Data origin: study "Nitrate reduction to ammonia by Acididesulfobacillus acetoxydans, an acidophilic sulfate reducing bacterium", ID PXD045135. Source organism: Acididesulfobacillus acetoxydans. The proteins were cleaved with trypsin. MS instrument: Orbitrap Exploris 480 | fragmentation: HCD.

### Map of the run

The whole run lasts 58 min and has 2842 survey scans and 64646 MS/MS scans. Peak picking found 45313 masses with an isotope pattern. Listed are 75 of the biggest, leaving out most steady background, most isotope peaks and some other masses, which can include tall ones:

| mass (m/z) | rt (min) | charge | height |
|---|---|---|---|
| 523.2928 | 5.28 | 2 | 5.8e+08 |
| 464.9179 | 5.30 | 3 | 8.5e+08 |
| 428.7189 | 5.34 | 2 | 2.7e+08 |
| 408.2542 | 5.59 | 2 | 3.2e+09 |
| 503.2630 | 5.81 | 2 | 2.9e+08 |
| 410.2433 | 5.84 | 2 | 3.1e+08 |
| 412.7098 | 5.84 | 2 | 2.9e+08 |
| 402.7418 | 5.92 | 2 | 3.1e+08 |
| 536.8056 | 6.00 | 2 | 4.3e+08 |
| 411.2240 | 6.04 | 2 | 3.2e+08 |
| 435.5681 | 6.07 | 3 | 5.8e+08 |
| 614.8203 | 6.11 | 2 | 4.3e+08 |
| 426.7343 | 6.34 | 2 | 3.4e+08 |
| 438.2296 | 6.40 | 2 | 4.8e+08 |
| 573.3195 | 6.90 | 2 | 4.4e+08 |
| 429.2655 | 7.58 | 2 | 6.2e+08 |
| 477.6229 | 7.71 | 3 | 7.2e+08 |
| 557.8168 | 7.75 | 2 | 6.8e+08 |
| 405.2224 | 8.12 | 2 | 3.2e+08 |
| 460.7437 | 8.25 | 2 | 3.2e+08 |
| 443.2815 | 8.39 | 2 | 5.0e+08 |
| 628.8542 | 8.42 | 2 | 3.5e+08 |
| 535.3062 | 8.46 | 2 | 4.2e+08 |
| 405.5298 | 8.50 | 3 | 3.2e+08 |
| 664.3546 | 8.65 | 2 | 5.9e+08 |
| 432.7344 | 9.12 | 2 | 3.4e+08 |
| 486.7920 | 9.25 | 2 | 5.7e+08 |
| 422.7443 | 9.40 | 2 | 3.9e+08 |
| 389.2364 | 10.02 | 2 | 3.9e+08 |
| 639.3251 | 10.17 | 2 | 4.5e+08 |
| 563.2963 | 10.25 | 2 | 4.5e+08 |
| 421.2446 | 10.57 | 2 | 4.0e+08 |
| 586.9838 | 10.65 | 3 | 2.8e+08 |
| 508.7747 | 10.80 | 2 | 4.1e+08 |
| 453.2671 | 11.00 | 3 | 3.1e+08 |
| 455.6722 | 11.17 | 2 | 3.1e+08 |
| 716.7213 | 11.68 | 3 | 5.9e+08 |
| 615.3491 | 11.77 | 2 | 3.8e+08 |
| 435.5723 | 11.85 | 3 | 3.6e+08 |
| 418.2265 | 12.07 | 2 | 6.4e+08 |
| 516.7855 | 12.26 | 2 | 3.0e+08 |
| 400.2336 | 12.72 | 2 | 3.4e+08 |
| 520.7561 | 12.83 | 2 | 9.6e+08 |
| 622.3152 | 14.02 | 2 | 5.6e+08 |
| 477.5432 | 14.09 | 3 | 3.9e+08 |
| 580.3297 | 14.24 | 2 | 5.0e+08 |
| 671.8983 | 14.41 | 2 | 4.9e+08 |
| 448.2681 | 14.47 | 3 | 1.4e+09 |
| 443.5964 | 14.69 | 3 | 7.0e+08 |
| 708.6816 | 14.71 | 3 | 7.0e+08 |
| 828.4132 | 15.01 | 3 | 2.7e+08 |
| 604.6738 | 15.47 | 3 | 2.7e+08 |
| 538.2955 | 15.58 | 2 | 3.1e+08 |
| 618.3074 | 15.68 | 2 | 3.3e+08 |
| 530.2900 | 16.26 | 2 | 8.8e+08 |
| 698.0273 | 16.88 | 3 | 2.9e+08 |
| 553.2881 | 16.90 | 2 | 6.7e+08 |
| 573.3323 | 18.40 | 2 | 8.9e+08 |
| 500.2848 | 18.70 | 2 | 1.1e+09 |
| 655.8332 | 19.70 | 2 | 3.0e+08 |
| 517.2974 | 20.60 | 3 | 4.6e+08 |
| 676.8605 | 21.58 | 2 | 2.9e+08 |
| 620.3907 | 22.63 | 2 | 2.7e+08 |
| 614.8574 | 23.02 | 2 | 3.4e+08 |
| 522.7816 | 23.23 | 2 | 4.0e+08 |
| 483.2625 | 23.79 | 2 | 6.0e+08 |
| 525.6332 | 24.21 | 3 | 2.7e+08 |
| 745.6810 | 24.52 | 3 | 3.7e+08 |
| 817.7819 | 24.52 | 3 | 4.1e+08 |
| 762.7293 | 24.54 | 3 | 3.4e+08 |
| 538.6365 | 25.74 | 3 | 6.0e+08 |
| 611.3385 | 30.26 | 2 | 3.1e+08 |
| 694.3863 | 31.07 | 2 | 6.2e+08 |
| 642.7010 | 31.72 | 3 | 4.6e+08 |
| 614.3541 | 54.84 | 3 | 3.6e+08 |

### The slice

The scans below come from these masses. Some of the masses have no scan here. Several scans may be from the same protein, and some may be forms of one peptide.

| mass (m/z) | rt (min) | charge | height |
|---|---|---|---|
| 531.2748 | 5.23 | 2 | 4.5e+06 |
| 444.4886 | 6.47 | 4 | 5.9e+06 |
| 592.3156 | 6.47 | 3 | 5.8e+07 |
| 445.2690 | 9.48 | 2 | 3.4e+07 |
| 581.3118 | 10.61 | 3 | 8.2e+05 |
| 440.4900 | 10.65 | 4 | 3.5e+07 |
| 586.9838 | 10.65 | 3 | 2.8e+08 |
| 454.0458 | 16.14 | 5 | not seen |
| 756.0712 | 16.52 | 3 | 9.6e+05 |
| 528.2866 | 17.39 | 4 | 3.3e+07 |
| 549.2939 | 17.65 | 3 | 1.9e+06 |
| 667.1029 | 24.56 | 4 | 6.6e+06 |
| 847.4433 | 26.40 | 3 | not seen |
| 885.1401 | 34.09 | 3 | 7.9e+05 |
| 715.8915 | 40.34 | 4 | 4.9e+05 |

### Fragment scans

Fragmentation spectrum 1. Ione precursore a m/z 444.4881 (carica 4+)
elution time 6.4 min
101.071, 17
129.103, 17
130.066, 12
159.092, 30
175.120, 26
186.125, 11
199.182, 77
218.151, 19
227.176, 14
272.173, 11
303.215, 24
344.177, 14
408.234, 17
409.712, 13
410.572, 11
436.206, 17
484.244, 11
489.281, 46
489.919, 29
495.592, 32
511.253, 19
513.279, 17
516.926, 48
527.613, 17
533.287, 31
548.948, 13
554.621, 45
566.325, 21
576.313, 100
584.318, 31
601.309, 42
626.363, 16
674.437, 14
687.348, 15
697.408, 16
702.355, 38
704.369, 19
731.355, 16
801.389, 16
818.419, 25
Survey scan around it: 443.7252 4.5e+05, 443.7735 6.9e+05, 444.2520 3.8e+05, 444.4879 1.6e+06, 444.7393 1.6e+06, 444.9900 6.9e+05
Peptide call: LLQRVEAM(+15.99)NQSGEKR
Estimated confidence: high
Source protein: Small ribosomal subunit protein uS19 (rpsS, A0A8S0Y1Z7)
What each peak is: 101.071 imm Q; 175.120 y1; 199.182 a2; 227.176 b2; 303.215 y2; 344.177 y6-NH3^2+; 409.712 y7^2+; 489.281 y4; 513.279 QRVE internal; 516.926 y13^3+; 554.621 y14^3+; 576.313 y5; 687.348 y6-NH3; 704.369 y6; 801.389 y7-NH3; 818.419 y7

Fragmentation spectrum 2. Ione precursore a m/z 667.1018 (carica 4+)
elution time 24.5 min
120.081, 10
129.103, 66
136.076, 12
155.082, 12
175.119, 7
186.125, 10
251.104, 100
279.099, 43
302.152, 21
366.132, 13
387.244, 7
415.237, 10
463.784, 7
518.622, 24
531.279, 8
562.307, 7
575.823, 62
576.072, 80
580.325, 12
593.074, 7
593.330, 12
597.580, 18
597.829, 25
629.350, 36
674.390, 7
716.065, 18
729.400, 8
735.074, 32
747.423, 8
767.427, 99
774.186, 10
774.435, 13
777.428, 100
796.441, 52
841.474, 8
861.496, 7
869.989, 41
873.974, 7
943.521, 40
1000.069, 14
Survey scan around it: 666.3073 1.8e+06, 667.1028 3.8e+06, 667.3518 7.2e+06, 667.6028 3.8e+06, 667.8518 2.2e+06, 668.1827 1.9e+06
Peptide call: DYSPGFLFGKPGSEKEGAGTLPVRR
Estimated confidence: fairly high
Source protein: Collagenase-like protease (DEACI_1502, A0A8S0W870)
What each peak is: 120.081 imm F; 136.076 imm Y; 155.082 PG internal; 175.119 y1; 186.125 GK internal; 251.104 a2; 279.099 b2; 302.152 PGF internal; 366.132 b3; 415.237 PGFL internal; 463.784 y9^2+; 518.622 y15^3+; 562.307 PGFLF internal; 575.823 y22^4+; 576.072 y22^4+ iso1; 580.325 y17^3+; 597.580 y23^4+; 597.829 y23^4+ iso1; 629.350 y18^3+; 716.065 y20^3+; 735.074 y21^3+; 767.427 y22^3+; 777.428 y15^2+; 796.441 y23^3+; 841.474 y16^2+; 869.989 y17^2+; 943.521 y18^2+; 1000.069 y19^2+

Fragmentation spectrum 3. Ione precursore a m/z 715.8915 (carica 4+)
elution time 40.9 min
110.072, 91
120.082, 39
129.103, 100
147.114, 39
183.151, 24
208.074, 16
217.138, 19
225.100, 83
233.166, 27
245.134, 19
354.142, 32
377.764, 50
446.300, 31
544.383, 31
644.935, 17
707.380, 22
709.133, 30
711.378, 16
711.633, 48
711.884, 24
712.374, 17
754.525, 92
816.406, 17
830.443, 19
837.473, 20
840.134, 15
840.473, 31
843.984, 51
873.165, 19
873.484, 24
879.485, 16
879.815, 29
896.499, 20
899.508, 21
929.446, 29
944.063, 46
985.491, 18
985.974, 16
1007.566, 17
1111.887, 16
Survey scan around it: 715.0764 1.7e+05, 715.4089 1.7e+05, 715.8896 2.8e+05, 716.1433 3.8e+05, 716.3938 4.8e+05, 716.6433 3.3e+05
Peptide call: not identified

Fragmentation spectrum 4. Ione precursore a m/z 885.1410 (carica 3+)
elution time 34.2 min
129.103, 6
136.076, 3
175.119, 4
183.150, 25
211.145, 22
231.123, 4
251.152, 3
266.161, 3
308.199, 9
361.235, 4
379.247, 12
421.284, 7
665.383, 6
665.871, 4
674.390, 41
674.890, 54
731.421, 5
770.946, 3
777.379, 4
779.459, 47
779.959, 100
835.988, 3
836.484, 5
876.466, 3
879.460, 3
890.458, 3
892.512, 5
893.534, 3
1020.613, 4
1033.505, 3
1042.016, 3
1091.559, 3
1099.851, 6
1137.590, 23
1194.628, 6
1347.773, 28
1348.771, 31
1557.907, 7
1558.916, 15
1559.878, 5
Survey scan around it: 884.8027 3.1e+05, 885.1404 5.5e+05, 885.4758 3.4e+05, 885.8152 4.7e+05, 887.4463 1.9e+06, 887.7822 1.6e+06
Peptide call: KHIPIYLTEDMVGHKLGEFAPTR isolated at M+1
Estimated confidence: low
Source protein: Small ribosomal subunit protein uS19 (rpsS, A0A8S0Y1Z7), if the peptide is right
What each peak is: 136.076 imm Y; 175.119 y1; 266.161 b2; 361.235 b3-H2O; 379.247 b3; 777.379 y7; 890.458 y8; 1137.590 y20^2+; 1194.628 y11-H2O

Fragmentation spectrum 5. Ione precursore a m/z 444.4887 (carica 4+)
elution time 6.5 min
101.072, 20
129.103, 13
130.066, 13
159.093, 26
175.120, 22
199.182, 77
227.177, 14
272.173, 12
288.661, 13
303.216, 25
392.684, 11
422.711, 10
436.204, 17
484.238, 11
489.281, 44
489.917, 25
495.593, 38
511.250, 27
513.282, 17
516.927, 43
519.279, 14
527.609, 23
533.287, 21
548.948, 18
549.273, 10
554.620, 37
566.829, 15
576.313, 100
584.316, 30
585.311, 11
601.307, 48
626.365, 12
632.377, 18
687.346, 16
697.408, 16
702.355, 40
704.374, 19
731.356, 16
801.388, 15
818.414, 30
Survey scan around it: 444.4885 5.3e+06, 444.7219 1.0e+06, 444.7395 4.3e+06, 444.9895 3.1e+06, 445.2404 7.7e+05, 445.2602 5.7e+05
Same precursor as scan 1 and at about the same time. The peaks in common include that scan's y1, y2, y4, y5, y6, y7, y13^3+ and y14^3+.
Peptide call: LLQRVEAM(+15.99)NQSGEKR
Estimated confidence: high
Source protein: Small ribosomal subunit protein uS19 (rpsS, A0A8S0Y1Z7)
What each peak is: 101.072 imm Q; 175.120 y1; 199.182 a2; 227.177 b2; 288.661 y5^2+; 303.216 y2; 489.281 y4; 513.282 QRVE internal; 516.927 y13^3+; 554.620 y14^3+; 576.313 y5; 687.346 y6-NH3; 704.374 y6; 801.388 y7-NH3; 818.414 y7

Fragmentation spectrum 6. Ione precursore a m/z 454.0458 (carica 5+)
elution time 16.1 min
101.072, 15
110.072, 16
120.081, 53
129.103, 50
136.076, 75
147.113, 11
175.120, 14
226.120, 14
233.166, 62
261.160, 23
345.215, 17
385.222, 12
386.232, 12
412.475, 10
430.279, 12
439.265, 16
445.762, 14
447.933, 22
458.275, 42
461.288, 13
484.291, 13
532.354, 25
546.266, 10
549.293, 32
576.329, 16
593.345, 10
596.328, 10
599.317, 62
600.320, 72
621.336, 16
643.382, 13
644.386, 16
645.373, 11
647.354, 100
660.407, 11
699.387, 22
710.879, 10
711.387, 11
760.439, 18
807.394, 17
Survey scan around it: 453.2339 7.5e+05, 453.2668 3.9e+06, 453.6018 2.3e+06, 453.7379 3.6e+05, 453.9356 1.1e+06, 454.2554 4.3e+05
Peptide call: RSTIYPQMVGHTIAVHDGRK
Estimated confidence: fairly high
Source protein: Small ribosomal subunit protein uS19 (rpsS, A0A8S0Y1Z7)
What each peak is: 101.072 imm Q; 110.072 imm H; 129.103 y1-H2O; 136.076 imm Y; 147.113 y1; 430.279 a4; 458.275 b4; 549.293 y15^3+; 593.345 a5; 621.336 b5; 710.879 y13^2+; 711.387 y6
Likely also present: RIDVDVQTGKVK, charge 3, m/z 453.27; its peaks: 385.222 b3; 484.291 b4; 599.317 b5; 660.407 y6

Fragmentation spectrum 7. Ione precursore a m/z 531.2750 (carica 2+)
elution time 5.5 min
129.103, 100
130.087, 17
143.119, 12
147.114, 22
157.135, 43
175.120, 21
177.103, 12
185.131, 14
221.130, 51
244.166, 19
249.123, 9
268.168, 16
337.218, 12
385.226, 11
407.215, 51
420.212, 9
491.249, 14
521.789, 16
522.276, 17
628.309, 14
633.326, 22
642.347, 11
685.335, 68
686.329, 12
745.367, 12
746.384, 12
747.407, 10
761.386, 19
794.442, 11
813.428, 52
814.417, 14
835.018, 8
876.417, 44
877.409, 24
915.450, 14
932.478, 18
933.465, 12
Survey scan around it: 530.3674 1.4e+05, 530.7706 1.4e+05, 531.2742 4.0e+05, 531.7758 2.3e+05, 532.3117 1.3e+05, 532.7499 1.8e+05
Peptide call: TFKGHAGSEK
Estimated confidence: high
Source protein: Small ribosomal subunit protein uS19 (rpsS, A0A8S0Y1Z7)
What each peak is: 129.103 y1-H2O; 130.087 y1-NH3; 147.114 y1; 221.130 a2; 249.123 b2; 407.215 y8^2+; 420.212 y4; 491.249 y5; 522.276 p-H2O^2+; 628.309 y6; 642.347 b6; 685.335 y7; 813.428 y8; 915.450 b9

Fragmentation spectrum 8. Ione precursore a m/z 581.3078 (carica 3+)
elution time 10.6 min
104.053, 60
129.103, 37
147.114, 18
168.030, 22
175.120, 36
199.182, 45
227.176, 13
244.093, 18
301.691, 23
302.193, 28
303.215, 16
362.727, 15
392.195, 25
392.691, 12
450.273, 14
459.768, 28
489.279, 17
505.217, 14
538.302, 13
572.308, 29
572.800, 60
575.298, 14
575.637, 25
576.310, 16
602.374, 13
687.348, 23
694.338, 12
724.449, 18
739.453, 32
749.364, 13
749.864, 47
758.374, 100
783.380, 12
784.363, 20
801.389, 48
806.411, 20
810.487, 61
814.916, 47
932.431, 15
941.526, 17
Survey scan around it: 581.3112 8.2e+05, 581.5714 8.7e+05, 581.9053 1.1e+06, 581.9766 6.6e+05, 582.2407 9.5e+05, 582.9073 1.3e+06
Peptide call: LLQRVEAMN(-17.03)QSGEKR
Estimated confidence: low
Not ruled out: LLQRVEAMNQ(-17.03)SGEKR, very low
The site of the modification is ambiguous.
Source protein: Small ribosomal subunit protein uS19 (rpsS, A0A8S0Y1Z7), if the peptide is right
What each peak is for the first candidate: 104.053 imm M; 175.120 y1; 199.182 a2; 227.176 b2; 303.215 y2; 392.195 y7-H2O^2+; 489.279 y4; 575.298 p-H2O^3+; 575.637 p-NH3^3+; 576.310 y5; 687.348 y6-NH3; 694.338 y12^2+; 739.453 b6; 749.364 y13-H2O^2+; 749.864 y13-NH3^2+; 758.374 y13^2+; 783.380 y7-H2O; 784.363 y7-NH3; 801.389 y7; 806.411 y14-NH3^2+; 810.487 b7; 814.916 y14^2+; 932.431 y8; 941.526 b8

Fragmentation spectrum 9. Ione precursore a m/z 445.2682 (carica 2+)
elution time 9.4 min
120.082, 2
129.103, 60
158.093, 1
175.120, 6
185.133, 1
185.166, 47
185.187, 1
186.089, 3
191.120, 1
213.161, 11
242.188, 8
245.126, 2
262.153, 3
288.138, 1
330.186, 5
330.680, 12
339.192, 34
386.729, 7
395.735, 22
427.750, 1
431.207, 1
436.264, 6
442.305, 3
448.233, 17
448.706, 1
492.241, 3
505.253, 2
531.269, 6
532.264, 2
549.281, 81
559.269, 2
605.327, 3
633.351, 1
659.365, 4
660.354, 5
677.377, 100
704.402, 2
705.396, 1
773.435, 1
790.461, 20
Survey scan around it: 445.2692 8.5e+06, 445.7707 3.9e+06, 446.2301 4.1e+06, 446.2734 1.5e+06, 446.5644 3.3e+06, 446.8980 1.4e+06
Peptide call: VLKTWSR
Estimated confidence: high
Source protein: Small ribosomal subunit protein uS19 (rpsS, A0A8S0Y1Z7)
What each peak is: 158.093 y1-NH3; 175.120 y1; 185.166 a2; 213.161 b2; 242.188 LK internal; 245.126 y2-NH3; 262.153 y2; 288.138 TW internal; 330.186 y5-H2O^2+; 330.680 y5-NH3^2+; 339.192 y5^2+; 386.729 y6-H2O^2+; 395.735 y6^2+; 431.207 y3-NH3; 436.264 p-H2O^2+; 442.305 b4; 448.233 y3; 531.269 y4-H2O; 549.281 y4; 659.365 y5-H2O; 660.354 y5-NH3; 677.377 y5; 773.435 y6-NH3; 790.461 y6

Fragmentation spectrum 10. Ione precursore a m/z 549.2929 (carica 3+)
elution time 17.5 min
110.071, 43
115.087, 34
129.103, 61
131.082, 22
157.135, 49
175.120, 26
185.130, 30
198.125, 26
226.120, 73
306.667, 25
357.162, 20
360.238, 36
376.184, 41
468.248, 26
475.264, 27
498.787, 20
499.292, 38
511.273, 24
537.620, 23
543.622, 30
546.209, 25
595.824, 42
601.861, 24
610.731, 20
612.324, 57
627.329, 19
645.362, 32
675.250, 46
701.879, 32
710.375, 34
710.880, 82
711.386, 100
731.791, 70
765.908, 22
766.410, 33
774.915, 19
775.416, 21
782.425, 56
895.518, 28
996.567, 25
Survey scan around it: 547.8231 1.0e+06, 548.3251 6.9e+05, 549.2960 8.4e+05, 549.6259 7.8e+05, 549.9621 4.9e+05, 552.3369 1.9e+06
Peptide call: PQMVGHTIAVHDGRK
Estimated confidence: high
Source protein: Small ribosomal subunit protein uS19 (rpsS, A0A8S0Y1Z7)
What each peak is: 110.071 imm H; 129.103 y1-H2O; 157.135 IA-CO internal; 185.130 IA internal; 198.125 a2; 226.120 b2; 306.667 y5^2+; 357.162 b3; 360.238 y3; 376.184 b7^2+; 468.248 b9^2+; 475.264 y4; 498.787 y9^2+; 543.622 p-NH3^3+; 595.824 y11^2+; 612.324 y5; 645.362 y12^2+; 701.879 y13-H2O^2+; 710.880 y13^2+; 711.386 y6; 765.908 y14-H2O^2+; 766.410 y14-NH3^2+; 774.915 y14^2+; 775.416 y14^2+ iso1; 782.425 y7; 895.518 y8; 996.567 y9

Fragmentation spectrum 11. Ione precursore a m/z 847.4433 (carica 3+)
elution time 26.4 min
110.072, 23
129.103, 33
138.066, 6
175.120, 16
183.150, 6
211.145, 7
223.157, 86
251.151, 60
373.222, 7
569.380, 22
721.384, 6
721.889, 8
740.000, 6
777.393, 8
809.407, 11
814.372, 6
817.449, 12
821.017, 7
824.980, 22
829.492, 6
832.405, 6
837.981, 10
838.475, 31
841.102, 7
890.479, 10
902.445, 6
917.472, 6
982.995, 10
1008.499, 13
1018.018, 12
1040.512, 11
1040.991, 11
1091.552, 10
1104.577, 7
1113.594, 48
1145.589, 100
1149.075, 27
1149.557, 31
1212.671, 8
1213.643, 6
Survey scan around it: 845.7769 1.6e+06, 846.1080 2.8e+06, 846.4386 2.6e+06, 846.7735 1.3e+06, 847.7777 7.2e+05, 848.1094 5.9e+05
Peptide call: HIPIYLTEDM(+15.99)VGHKLGEFAPTR
Estimated confidence: fairly high
Source protein: Small ribosomal subunit protein uS19 (rpsS, A0A8S0Y1Z7)
What each peak is: 110.072 imm H; 175.120 y1; 183.150 IP-CO internal; 211.145 IP internal; 223.157 a2; 251.151 b2; 373.222 y3; 777.393 y7; 890.479 y8; 902.445 y16^2+; 1040.512 y18^2+; 1113.594 y20-CH4SO^2+; 1145.589 y20^2+

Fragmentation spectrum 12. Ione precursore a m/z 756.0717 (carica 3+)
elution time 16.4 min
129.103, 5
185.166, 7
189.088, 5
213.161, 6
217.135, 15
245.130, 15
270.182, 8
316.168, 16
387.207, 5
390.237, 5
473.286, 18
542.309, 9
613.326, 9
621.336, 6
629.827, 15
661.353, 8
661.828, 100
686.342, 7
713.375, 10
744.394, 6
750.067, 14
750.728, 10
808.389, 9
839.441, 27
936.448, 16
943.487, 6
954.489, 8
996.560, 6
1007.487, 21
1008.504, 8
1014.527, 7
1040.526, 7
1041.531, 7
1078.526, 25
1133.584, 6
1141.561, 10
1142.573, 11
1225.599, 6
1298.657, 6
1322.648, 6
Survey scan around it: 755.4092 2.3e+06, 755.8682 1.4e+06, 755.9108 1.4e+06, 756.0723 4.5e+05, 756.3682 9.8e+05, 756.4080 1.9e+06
Peptide call: RSTIYPQMVGHTIAVHDGRK
Estimated confidence: low
Source protein: Small ribosomal subunit protein uS19 (rpsS, A0A8S0Y1Z7), if the peptide is right
What each peak is: 129.103 y1-H2O; 621.336 b5; 686.342 b12^2+; 750.067 p-H2O^3+; 996.560 y9; 1133.584 b10

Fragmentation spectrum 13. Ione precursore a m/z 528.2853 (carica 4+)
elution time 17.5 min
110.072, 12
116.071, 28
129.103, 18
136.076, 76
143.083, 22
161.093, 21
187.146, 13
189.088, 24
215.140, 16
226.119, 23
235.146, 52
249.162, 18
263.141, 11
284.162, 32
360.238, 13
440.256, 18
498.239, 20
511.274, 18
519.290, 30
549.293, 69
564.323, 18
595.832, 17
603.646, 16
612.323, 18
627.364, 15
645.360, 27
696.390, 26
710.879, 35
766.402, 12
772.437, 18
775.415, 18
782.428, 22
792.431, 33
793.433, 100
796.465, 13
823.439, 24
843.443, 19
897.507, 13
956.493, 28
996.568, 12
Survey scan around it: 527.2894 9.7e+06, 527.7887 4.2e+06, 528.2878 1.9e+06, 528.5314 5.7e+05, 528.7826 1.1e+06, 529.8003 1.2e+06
Compared with scan 10, the neutral mass is about 464.26 Da heavier. Shared peaks include scan 10's y3, y5, y7, y9, y11^2+, y12^2+ and y13^2+.
Peptide call: STIYPQMVGHTIAVHDGRK
Estimated confidence: fairly high
Source protein: Small ribosomal subunit protein uS19 (rpsS, A0A8S0Y1Z7)
What each peak is: 110.072 imm H; 129.103 y1-H2O; 136.076 imm Y; 161.093 a2; 187.146 TI-CO internal; 189.088 b2; 215.140 TI internal; 226.119 PQ internal; 284.162 b3-H2O; 360.238 y3; 549.293 y15^3+; 595.832 y11^2+; 603.646 y16^3+; 612.323 y5; 645.360 y12^2+; 710.879 y13^2+; 766.402 y14-NH3^2+; 782.428 y7; 823.439 y15^2+; 996.568 y9

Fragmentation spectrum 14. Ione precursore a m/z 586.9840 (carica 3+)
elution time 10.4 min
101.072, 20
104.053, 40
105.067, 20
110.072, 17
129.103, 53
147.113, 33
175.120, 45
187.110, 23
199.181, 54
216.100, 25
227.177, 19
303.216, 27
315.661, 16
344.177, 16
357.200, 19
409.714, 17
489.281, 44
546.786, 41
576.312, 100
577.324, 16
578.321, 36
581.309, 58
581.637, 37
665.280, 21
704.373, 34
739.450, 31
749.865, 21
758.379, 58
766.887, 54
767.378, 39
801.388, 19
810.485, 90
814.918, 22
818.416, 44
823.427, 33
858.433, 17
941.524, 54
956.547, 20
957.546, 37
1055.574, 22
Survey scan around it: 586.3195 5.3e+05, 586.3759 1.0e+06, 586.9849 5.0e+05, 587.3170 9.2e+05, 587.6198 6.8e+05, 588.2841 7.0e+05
Compared with scan 1, the neutral mass is about 15.99 Da lighter. Shared peaks include scan 1's b2, y1, y2, y4, y5, y6, y7 and y7^2+.
Peptide call: LLQRVEAMNQSGEKR
Estimated confidence: high
Source protein: Small ribosomal subunit protein uS19 (rpsS, A0A8S0Y1Z7)
What each peak is: 101.072 imm Q; 104.053 imm M; 175.120 y1; 199.181 a2; 216.100 QS internal; 227.177 b2; 303.216 y2; 344.177 y6-NH3^2+; 409.714 y7^2+; 489.281 y4; 576.312 y5; 581.309 p-NH3^3+; 704.373 y6; 739.450 b6; 758.379 y13-NH3^2+; 766.887 y13^2+; 801.388 y7-NH3; 810.485 b7; 814.918 y14-NH3^2+; 818.416 y7; 823.427 y14^2+; 941.524 b8; 1055.574 b9

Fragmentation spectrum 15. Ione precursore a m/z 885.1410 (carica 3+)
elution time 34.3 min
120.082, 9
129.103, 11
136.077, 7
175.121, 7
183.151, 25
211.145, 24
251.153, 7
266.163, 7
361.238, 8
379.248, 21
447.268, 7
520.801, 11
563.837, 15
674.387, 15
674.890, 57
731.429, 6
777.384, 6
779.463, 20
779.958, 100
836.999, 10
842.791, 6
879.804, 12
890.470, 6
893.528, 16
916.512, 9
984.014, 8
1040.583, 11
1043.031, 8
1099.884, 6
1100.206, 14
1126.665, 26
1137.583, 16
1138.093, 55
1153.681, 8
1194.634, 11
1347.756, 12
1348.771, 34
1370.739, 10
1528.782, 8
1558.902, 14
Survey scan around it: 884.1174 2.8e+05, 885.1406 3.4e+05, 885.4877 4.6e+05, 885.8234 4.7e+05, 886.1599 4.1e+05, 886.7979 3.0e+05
Peptide call: KHIPIYLTEDMVGHKLGEFAPTR isolated at M+1
Estimated confidence: low
Source protein: Small ribosomal subunit protein uS19 (rpsS, A0A8S0Y1Z7), if the peptide is right
What each peak is: 120.082 imm F; 136.077 imm Y; 175.121 y1; 266.163 b2; 361.238 b3-H2O; 379.248 b3; 777.384 y7; 890.470 y8; 1137.583 y20^2+; 1138.093 y20^2+ iso1; 1194.634 y11-H2O

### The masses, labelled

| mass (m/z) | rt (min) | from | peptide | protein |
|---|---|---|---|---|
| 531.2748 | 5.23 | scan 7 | TFKGHAGSEK | rpsS |
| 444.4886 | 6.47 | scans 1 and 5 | LLQRVEAM(+15.99)NQSGEKR | rpsS |
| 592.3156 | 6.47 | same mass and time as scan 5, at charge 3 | LLQRVEAM(+15.99)NQSGEKR | rpsS |
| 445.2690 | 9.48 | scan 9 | VLKTWSR | rpsS |
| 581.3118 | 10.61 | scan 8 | LLQRVEAMN(-17.03)QSGEKR (only a guess) | rpsS, if the peptide is right |
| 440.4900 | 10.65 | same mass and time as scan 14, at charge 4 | LLQRVEAMNQSGEKR | rpsS |
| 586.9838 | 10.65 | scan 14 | LLQRVEAMNQSGEKR | rpsS |
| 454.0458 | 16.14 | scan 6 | RSTIYPQMVGHTIAVHDGRK | rpsS |
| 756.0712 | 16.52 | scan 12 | RSTIYPQMVGHTIAVHDGRK (uncertain) | rpsS, if the peptide is right |
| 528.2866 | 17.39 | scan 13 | STIYPQMVGHTIAVHDGRK | rpsS |
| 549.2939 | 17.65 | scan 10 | PQMVGHTIAVHDGRK | rpsS |
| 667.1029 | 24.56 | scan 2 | DYSPGFLFGKPGSEKEGAGTLPVRR | Collagenase-like protease (A0A8S0W870) |
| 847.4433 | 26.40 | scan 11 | HIPIYLTEDM(+15.99)VGHKLGEFAPTR | rpsS |
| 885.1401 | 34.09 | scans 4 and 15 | KHIPIYLTEDMVGHKLGEFAPTR isolated at M+1 (uncertain) | rpsS, if the peptide is right |
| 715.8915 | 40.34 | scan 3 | unlabelled | - |

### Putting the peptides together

- Scans 1, 5, 6, 7, 9, 10, 11, 13 and 14: 7 peptides of Small ribosomal subunit protein uS19 (rpsS, A0A8S0Y1Z7). These scans cover residues 15-88 of its 93 residues. Scans 4, 8, 12 and 15 may belong here too.